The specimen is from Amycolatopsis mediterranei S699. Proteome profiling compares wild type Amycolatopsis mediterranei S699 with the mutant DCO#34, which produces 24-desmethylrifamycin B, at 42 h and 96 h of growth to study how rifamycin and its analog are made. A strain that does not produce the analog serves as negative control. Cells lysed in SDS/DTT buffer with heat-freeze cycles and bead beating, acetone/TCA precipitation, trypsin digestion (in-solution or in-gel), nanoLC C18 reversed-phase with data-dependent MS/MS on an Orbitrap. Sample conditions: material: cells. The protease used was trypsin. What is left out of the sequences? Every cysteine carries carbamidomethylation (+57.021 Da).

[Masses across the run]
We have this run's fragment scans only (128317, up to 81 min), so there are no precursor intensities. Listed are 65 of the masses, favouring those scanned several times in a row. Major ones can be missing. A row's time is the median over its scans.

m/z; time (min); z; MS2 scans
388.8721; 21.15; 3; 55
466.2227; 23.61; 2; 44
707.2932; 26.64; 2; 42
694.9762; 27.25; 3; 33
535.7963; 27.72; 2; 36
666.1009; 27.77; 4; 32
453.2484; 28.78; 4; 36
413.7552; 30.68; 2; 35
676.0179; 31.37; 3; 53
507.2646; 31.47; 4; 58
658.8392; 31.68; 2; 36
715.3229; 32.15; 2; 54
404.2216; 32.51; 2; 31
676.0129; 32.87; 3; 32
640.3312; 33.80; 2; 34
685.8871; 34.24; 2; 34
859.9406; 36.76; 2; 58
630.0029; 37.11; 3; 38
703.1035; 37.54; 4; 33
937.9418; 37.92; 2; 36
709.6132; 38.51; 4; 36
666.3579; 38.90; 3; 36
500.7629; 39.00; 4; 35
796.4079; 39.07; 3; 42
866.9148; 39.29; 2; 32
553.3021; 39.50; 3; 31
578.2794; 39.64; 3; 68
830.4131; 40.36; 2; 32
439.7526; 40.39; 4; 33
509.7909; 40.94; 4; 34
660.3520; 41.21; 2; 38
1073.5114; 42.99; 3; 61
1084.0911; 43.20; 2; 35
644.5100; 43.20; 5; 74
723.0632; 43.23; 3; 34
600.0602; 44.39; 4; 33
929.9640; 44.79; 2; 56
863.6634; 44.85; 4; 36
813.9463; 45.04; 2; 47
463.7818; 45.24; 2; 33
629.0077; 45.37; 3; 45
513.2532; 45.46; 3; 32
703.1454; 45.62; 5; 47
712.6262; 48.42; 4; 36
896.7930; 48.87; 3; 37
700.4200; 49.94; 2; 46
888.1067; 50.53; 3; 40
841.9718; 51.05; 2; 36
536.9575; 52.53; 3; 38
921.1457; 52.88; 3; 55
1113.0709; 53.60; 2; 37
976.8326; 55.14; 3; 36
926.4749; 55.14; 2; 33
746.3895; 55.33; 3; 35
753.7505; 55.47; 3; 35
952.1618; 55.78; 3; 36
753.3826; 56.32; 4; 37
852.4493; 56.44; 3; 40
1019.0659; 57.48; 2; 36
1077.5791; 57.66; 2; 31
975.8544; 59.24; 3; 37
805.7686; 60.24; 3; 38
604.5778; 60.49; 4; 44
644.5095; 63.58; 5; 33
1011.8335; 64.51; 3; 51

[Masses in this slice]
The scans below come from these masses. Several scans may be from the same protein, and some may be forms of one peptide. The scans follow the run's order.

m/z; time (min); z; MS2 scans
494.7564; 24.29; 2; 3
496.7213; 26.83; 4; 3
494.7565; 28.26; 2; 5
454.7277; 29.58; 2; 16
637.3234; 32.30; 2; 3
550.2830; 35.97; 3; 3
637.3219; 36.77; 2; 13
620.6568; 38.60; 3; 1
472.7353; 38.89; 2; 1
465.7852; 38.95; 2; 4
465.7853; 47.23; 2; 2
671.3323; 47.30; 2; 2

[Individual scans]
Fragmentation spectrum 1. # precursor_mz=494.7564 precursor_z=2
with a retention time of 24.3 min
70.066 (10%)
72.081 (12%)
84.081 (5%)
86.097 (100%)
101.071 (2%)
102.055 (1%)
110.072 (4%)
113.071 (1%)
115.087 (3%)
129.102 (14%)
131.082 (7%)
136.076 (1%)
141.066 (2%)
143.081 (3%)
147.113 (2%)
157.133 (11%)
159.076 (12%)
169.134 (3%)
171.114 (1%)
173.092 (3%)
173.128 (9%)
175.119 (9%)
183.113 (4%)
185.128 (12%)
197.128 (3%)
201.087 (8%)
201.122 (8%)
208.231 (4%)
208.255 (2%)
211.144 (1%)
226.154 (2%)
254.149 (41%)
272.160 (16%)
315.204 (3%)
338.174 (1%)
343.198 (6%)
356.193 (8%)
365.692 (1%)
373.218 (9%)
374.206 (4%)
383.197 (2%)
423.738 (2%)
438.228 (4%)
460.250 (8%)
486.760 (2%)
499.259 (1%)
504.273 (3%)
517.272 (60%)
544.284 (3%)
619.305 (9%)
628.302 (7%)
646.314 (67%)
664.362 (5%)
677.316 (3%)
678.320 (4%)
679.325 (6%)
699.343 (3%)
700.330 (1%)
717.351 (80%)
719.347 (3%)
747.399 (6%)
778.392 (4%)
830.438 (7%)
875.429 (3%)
Proposed sequence: ASLAEGSPTR [very high]
From: Methyltransferase type 12 (RAM_23670, A0A9R0U9W5)
Fragment matches: P immonium = 70.07; L/I immonium = 86.10; E immonium = 102.06; a2 = 131.08; b2-18 = 141.07; internal-LA-28 = 157.13; b2 = 159.08; internal-AE-28 = 173.09; internal-SL-28 = 173.13; y1 = 175.12; internal-SL-18 = 183.11; internal-LA = 185.13; internal-AE = 201.09; internal-SL = 201.12; b3-18 = 254.15; b3 = 272.16; a4 = 315.20; b4 = 343.20; y3-17 = 356.19; y3 = 373.22; y4 = 460.25; y5-18 = 499.26; y5 = 517.27; y6-18 = 628.30; y6 = 646.31; y7-18 = 699.34; y7-17 = 700.33; y7 = 717.35; y8 = 830.44

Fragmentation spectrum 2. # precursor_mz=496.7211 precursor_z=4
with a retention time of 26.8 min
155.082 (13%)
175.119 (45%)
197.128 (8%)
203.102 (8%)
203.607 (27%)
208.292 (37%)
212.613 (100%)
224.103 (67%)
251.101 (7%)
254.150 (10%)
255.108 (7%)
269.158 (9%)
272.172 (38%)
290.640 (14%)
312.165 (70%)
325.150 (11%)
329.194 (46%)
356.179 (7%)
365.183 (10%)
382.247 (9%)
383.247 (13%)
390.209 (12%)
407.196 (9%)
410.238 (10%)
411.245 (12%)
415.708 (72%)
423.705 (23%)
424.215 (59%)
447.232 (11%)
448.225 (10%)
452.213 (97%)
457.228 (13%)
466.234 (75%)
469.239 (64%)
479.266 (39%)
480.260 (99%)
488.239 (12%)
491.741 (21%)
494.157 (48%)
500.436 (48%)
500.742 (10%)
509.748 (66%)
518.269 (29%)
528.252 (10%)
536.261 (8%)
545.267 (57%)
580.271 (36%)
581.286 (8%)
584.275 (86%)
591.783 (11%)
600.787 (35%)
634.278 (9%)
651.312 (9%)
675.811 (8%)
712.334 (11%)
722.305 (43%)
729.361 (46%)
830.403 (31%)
Proposed sequence: none found

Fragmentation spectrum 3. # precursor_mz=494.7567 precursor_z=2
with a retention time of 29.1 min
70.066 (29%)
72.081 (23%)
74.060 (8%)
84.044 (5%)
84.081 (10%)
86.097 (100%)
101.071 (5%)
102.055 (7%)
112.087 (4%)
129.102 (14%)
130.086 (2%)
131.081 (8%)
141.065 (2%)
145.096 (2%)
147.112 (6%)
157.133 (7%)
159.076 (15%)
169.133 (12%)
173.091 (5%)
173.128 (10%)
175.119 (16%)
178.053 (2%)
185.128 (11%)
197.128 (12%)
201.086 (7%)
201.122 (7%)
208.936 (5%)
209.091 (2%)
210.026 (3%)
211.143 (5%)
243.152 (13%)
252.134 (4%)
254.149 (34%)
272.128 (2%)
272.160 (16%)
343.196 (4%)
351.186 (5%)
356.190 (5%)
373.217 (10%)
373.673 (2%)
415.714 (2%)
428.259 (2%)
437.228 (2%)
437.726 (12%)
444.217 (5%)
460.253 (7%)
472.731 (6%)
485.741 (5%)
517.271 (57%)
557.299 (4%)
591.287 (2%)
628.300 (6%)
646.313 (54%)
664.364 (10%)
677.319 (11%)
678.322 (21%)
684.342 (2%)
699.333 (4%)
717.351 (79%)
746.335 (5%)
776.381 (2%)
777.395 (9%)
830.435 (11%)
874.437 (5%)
The same precursor as scan 1, but 5 min later. Recurring here: scan 1's b4, y1, y3, y4, y5, y6, y7 and y8.
Proposed sequence: ASLAEGSPTR [very high]
From: Methyltransferase type 12 (RAM_23670, A0A9R0U9W5)
Fragment matches: P immonium = 70.07; T immonium = 74.06; E-18 immonium = 84.04; L/I immonium = 86.10; E immonium = 102.06; R-17 immonium = 112.09; a2 = 131.08; b2-18 = 141.07; internal-LA-28 = 157.13; b2 = 159.08; internal-AE-28 = 173.09; internal-SL-28 = 173.13; y1 = 175.12; internal-LA = 185.13; internal-AE = 201.09; internal-SL = 201.12; b3-18 = 254.15; b3 = 272.16; b4 = 343.20; y3-17 = 356.19; y3 = 373.22; y4 = 460.25; y5 = 517.27; y6-18 = 628.30; y6 = 646.31; y7-18 = 699.33; y7 = 717.35; y8 = 830.44

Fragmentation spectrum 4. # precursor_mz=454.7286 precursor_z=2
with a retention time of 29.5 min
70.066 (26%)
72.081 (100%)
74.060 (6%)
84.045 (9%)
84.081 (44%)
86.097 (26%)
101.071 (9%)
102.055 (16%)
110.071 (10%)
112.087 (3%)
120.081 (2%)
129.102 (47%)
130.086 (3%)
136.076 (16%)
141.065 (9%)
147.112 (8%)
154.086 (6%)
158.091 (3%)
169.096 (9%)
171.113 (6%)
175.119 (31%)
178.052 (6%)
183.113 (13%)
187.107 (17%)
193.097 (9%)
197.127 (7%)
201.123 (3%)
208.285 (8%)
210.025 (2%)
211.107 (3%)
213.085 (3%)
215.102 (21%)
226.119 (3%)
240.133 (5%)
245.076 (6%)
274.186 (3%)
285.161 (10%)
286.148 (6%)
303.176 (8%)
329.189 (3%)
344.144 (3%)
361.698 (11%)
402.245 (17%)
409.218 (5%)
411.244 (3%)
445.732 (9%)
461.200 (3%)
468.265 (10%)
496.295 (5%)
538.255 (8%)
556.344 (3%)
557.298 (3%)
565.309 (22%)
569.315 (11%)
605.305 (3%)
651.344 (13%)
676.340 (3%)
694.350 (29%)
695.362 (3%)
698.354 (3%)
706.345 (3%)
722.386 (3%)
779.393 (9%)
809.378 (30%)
Proposed sequence: VDEYVQR [very high]
From: Haloalkane dehalogenase (RAM_46150, A0A9R0P7N2)
Fragment matches: V immonium = 72.08; E-18 immonium = 84.05; Q immonium = 101.07; E immonium = 102.06; R-17 immonium = 112.09; Y immonium = 136.08; y1-17 = 158.09; y1 = 175.12; a2 = 187.11; b2 = 215.10; internal-DE = 245.08; y2-17 = 286.15; y2 = 303.18; b3 = 344.14; y3 = 402.25; y4 = 565.31; y5-18 = 676.34; y5 = 694.35; y6 = 809.38

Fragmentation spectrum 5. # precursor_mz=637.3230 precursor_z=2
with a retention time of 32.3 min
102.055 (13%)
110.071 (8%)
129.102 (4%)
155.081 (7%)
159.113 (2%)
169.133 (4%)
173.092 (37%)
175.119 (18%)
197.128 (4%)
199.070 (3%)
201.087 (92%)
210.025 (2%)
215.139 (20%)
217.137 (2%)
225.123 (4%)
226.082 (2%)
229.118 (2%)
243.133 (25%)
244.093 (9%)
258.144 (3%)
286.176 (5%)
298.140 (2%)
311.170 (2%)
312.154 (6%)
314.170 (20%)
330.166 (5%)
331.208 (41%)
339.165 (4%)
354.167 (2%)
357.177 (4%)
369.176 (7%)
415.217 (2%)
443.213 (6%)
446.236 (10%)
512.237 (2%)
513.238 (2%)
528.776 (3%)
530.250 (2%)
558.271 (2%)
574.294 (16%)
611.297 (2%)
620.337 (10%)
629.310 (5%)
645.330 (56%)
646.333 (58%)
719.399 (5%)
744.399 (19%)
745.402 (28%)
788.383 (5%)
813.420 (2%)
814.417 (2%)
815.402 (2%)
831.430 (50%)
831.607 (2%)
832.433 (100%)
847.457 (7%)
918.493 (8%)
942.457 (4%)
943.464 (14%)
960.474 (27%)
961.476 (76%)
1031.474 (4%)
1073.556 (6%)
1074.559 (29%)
Proposed sequence: AEIESVAQDGVR [very high]
From: Methyltransferase type 12 (RAM_23670, A0A9R0U9W5)
Fragment matches: E immonium = 102.06; a2 = 173.09; y1 = 175.12; b2 = 201.09; internal-EI-28 = 215.14; internal-EI-18 = 225.12; internal-EI = 243.13; internal-SVA = 258.14; a3 = 286.18; internal-IES-18 = 312.15; b3 = 314.17; internal-IES = 330.17; y3 = 331.21; a4 = 415.22; b4 = 443.21; y4 = 446.24; b5-18 = 512.24; b5 = 530.25; y5 = 574.29; b6-18 = 611.30; b6 = 629.31; y6 = 645.33; y7 = 744.40; y8-18 = 813.42; y8-18 isotope = 814.42; y8 = 831.43; y9-18 = 942.46; y9 = 960.47; y10 = 1073.56
Looks chimeric with: ENIAQVGTVTSR (2+, m/z 637.84): b2 = 244.09; b3 = 357.18; y6 = 620.34; y7 = 719.40; y8 = 847.46; y9 = 918.49

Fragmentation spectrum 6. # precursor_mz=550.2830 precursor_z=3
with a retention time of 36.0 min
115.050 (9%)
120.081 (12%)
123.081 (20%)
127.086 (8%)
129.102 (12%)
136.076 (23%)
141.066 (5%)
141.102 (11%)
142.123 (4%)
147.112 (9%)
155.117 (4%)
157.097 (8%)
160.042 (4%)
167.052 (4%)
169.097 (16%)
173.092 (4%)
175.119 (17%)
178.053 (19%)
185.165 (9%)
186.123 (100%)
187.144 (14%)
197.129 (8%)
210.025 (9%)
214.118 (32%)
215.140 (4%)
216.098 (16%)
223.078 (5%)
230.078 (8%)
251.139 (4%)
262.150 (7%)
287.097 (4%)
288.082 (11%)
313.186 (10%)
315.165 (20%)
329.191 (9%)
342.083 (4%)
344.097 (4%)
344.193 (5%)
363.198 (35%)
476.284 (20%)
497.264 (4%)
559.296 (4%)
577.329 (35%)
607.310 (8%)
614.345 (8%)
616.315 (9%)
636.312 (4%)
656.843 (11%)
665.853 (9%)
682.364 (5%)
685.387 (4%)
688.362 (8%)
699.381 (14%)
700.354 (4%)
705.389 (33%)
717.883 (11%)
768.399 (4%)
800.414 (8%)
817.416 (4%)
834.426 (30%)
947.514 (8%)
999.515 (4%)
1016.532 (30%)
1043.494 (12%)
Proposed sequence: unassigned

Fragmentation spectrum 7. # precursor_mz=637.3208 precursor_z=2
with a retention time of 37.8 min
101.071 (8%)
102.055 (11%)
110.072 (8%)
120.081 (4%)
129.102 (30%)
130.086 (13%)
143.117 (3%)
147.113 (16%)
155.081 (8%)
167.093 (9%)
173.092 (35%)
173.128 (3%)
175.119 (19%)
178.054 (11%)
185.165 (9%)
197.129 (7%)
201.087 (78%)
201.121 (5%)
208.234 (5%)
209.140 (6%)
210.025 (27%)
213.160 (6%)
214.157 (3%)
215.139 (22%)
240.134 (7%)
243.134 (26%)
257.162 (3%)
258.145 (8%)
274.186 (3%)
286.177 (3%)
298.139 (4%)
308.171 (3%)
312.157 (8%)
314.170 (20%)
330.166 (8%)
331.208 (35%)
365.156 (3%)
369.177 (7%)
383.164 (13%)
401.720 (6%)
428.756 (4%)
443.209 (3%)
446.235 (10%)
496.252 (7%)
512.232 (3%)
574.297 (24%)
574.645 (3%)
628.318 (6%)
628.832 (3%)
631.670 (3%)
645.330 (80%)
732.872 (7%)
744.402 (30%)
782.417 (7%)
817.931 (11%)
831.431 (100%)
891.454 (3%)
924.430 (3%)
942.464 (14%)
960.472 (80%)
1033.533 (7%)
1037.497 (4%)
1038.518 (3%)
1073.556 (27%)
Same precursor as scan 5, but 5 min later. Recurring here: that scan's y3, y4, y5, y6, y7, y8, y9 and y10.
Proposed sequence: AEIESVAQDGVR [very high]
From: Methyltransferase type 12 (RAM_23670, A0A9R0U9W5)
Fragment matches: Q immonium = 101.07; E immonium = 102.06; a2 = 173.09; y1 = 175.12; b2 = 201.09; internal-EI-28 = 215.14; internal-SVA-18 = 240.13; internal-EI = 243.13; y2-17 = 257.16; internal-SVA = 258.15; y2 = 274.19; a3 = 286.18; internal-IES-18 = 312.16; b3 = 314.17; internal-IES = 330.17; y3 = 331.21; b4 = 443.21; y4 = 446.24; b5-18 = 512.23; y5 = 574.30; parent-18^2 = 628.32; y6 = 645.33; y7 = 744.40; y8 = 831.43; y9-18 = 942.46; y9 = 960.47; y10 = 1073.56

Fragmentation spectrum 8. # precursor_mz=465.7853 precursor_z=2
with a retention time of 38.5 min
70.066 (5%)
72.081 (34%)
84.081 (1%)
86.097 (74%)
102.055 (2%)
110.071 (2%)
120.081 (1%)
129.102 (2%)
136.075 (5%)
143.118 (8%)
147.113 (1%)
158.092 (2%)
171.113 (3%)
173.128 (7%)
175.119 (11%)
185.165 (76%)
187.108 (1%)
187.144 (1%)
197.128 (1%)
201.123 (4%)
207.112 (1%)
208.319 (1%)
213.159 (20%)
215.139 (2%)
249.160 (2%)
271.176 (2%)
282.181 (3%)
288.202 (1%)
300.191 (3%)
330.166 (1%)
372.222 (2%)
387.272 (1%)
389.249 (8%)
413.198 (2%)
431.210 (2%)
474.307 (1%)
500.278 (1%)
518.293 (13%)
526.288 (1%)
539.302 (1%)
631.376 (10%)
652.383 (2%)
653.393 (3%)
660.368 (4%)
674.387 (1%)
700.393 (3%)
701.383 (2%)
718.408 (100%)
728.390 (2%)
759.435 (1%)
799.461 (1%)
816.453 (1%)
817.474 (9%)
Proposed sequence: LVSLETIR [very high]
From: Methyltransferase type 12 (RAM_23670, A0A9R0U9W5)
Fragment matches: V immonium = 72.08; L/I immonium = 86.10; E immonium = 102.06; y1-17 = 158.09; internal-SL-28 = 173.13; y1 = 175.12; a2 = 185.17; internal-VS = 187.11; internal-TI-28 = 187.14; internal-TI-18 = 197.13; internal-SL = 201.12; b2 = 213.16; internal-TI = 215.14; y2-17 = 271.18; b3-18 = 282.18; y2 = 288.20; b3 = 300.19; internal-SLE = 330.17; y3-17 = 372.22; y3 = 389.25; internal-SLET = 431.21; y4-18 = 500.28; y4 = 518.29; y5 = 631.38; y6-18 = 700.39; y6-17 = 701.38; y6 = 718.41; y7-18 = 799.46; y7 = 817.47

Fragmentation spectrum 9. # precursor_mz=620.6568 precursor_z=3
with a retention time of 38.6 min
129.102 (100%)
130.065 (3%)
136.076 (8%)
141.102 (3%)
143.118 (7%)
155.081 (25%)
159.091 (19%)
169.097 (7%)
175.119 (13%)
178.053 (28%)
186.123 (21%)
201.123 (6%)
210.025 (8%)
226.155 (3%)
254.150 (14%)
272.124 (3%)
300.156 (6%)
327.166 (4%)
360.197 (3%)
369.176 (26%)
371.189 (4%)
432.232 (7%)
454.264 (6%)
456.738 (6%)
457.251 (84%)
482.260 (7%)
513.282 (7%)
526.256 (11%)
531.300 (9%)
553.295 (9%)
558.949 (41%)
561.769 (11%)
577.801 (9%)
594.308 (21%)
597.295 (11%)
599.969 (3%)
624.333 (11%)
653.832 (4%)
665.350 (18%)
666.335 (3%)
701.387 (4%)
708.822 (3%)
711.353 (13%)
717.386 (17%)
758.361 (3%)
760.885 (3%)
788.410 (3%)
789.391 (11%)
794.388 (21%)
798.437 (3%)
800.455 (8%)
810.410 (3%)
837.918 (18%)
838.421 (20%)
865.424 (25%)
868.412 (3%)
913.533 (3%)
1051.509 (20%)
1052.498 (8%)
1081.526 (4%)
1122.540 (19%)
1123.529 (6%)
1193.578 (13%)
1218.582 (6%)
Proposed sequence: GKPGVDLAAWAEAHPGAGR [very high]
From: Methyltransferase type 12 (RAM_23670, A0A9R0U9W5)
Fragment matches: internal-PG = 155.08; W immonium = 159.09; b2-17 = 169.10; y1 = 175.12; b2 = 186.12; internal-KP = 226.16; internal-PGV = 254.15; internal-GVD = 272.12; internal-DLA = 300.16; y4 = 360.20; internal-PGVD = 369.18; internal-DLAA = 371.19; y5 = 457.25; internal-PGVDL = 482.26; y10^2 = 526.26; internal-PGVDLA = 553.30; y17^3 = 558.95; y11^2 = 561.77; y6 = 594.31; y12^2 = 597.30; y13^2 = 653.83; y7 = 665.35; y14^2 = 711.35; y15^2 = 760.89; y16^2 = 789.39; y8 = 794.39; y17^2 = 837.92; y17^2 isotope = 838.42; y9 = 865.42; y10 = 1051.51; y11 = 1122.54; y12 = 1193.58

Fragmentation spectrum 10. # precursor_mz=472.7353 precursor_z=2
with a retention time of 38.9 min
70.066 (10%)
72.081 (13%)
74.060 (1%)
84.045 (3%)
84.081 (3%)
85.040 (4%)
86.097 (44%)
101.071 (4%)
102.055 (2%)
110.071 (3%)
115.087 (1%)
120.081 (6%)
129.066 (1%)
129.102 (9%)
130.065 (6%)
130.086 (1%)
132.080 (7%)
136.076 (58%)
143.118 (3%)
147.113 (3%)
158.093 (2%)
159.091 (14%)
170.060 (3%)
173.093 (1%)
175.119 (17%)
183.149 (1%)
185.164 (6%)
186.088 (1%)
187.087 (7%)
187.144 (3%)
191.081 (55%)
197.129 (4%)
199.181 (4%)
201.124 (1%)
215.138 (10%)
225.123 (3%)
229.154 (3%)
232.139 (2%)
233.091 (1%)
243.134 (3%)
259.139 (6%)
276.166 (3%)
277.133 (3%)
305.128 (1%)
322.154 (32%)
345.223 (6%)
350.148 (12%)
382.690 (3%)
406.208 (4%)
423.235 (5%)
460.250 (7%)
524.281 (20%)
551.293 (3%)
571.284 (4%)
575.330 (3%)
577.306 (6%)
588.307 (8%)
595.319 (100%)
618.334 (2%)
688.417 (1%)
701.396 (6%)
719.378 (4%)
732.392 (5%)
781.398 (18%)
Proposed sequence: YWATFTR [very high]
From: Methyltransferase type 12 (RAM_23670, A0A9R0U9W5)
Fragment matches: T immonium = 74.06; F immonium = 120.08; Y immonium = 136.08; y1-17 = 158.09; W immonium = 159.09; internal-AT = 173.09; y1 = 175.12; y2-17 = 259.14; y2 = 276.17; a2 = 322.15; b2 = 350.15; y6-17^2 = 382.69; y3-17 = 406.21; y3 = 423.24; y4 = 524.28; y5-18 = 577.31; y5 = 595.32; y6 = 781.40
Looks chimeric with: ELLQDLGR (2+, m/z 472.26): y2 = 232.14; b2 = 243.13; y3 = 345.22; y4 = 460.25; y5 = 588.31; y6 = 701.40

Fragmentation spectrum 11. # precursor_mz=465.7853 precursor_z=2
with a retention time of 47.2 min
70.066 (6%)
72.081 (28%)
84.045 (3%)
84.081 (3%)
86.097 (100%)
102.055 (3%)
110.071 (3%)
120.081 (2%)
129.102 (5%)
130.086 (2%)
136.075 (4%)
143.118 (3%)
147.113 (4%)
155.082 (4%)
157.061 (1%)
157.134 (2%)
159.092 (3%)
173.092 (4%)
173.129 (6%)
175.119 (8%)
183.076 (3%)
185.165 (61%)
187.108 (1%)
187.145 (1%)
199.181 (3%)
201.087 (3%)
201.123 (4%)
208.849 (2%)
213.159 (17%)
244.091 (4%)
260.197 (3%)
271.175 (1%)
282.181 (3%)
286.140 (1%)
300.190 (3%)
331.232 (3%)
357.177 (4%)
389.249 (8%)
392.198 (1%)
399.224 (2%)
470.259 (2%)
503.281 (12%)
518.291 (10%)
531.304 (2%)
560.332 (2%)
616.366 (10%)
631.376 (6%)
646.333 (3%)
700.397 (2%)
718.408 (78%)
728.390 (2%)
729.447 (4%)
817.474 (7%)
Same precursor as scan 8, but 9 min later. The peaks in common include scan 8's b2, b3, y1, y3, y4, y5, y6 and y7.
Proposed sequence: LVSLETIR [very high]
From: Methyltransferase type 12 (RAM_23670, A0A9R0U9W5)
Fragment matches: V immonium = 72.08; E-18 immonium = 84.05; L/I immonium = 86.10; E immonium = 102.06; internal-SL-28 = 173.13; y1 = 175.12; a2 = 185.17; internal-VS = 187.11; internal-SL = 201.12; b2 = 213.16; y2-17 = 271.18; b3-18 = 282.18; b3 = 300.19; y3 = 389.25; y4 = 518.29; y5 = 631.38; y6-18 = 700.40; y6 = 718.41; y7 = 817.47

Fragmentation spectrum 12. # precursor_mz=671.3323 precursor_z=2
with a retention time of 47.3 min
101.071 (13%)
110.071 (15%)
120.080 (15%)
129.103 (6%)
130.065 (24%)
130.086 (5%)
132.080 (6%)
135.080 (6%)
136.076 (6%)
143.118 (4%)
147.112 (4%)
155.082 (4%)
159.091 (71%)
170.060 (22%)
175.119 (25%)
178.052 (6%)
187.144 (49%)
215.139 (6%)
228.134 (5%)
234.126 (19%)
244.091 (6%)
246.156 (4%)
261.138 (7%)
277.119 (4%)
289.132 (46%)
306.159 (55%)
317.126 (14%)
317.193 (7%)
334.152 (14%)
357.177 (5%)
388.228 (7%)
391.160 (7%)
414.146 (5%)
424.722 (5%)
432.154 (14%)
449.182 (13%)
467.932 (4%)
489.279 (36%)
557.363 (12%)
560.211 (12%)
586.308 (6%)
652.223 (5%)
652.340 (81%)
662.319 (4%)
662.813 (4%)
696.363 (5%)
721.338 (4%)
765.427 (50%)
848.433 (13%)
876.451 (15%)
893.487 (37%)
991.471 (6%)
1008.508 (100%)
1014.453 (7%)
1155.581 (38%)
Proposed sequence: WFDQLYTAAAR [very high]
From: Methyltransferase type 12 (RAM_23670, A0A9R0U9W5)
Fragment matches: Q immonium = 101.07; F immonium = 120.08; Y immonium = 136.08; W immonium = 159.09; y1 = 175.12; internal-DQ = 244.09; y2 = 246.16; a2 = 306.16; y3 = 317.19; b2 = 334.15; internal-DQL = 357.18; y4 = 388.23; internal-FDQ = 391.16; b3 = 449.18; y5 = 489.28; b4-17 = 560.21; y6 = 652.34; parent-18^2 = 662.32; parent-17^2 = 662.81; y7 = 765.43; y8-17 = 876.45; y8 = 893.49; y9-17 = 991.47; y9 = 1008.51; y10 = 1155.58

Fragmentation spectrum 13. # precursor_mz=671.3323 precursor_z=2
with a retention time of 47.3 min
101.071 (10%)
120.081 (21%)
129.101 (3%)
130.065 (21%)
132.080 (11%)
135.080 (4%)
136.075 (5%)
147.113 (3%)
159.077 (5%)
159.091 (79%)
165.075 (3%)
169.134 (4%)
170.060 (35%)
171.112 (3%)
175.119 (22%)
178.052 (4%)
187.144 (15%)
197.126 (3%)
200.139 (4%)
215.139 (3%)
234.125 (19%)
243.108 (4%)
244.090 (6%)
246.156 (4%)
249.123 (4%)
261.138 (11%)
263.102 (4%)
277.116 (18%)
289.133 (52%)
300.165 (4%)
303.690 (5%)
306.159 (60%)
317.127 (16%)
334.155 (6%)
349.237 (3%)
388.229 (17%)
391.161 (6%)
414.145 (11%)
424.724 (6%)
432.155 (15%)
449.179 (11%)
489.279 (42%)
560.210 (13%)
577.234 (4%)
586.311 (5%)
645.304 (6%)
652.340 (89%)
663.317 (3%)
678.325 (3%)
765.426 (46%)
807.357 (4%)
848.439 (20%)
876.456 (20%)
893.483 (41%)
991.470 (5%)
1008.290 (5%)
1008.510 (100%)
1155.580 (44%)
Same precursor as scan 12 and at about the same time. Recurring here: that scan's y2, y4, y5, y6, y7, y8, y9 and y10.
Proposed sequence: WFDQLYTAAAR [very high]
From: Methyltransferase type 12 (RAM_23670, A0A9R0U9W5)
Fragment matches: Q immonium = 101.07; F immonium = 120.08; Y immonium = 136.08; W immonium = 159.09; y1 = 175.12; internal-DQ = 244.09; y2 = 246.16; internal-FD = 263.10; y3-17 = 300.17; a2 = 306.16; b2 = 334.16; y4 = 388.23; internal-FDQ = 391.16; b3 = 449.18; y5 = 489.28; b4-17 = 560.21; y6 = 652.34; y7 = 765.43; y8-17 = 876.46; y8 = 893.48; y9 = 1008.51; y10 = 1155.58

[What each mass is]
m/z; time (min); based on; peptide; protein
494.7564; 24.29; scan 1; ASLAEGSPTR; Methyltransferase type 12 (A0A9R0U9W5)
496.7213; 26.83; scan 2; unlabelled; -
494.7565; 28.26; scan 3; ASLAEGSPTR; Methyltransferase type 12 (A0A9R0U9W5)
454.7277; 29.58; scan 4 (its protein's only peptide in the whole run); VDEYVQR; Haloalkane dehalogenase (A0A9R0P7N2) (rests on one peptide)
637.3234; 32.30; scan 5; AEIESVAQDGVR; Methyltransferase type 12 (A0A9R0U9W5)
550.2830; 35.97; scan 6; unlabelled; -
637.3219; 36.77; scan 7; AEIESVAQDGVR; Methyltransferase type 12 (A0A9R0U9W5)
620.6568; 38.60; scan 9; GKPGVDLAAWAEAHPGAGR; Methyltransferase type 12 (A0A9R0U9W5)
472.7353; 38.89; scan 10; YWATFTR; Methyltransferase type 12 (A0A9R0U9W5)
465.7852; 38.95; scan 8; LVSLETIR; Methyltransferase type 12 (A0A9R0U9W5)
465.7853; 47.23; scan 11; LVSLETIR; Methyltransferase type 12 (A0A9R0U9W5)
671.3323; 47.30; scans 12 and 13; WFDQLYTAAAR; Methyltransferase type 12 (A0A9R0U9W5)

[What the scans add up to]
- Scans 1, 3, 5, 7, 8, 9, 10, 11, 12 and 13: 6 peptides of Methyltransferase type 12 (RAM_23670, A0A9R0U9W5). These scans cover residues 14-34, 44-62, 184-203 and 208-214 of its 214 residues.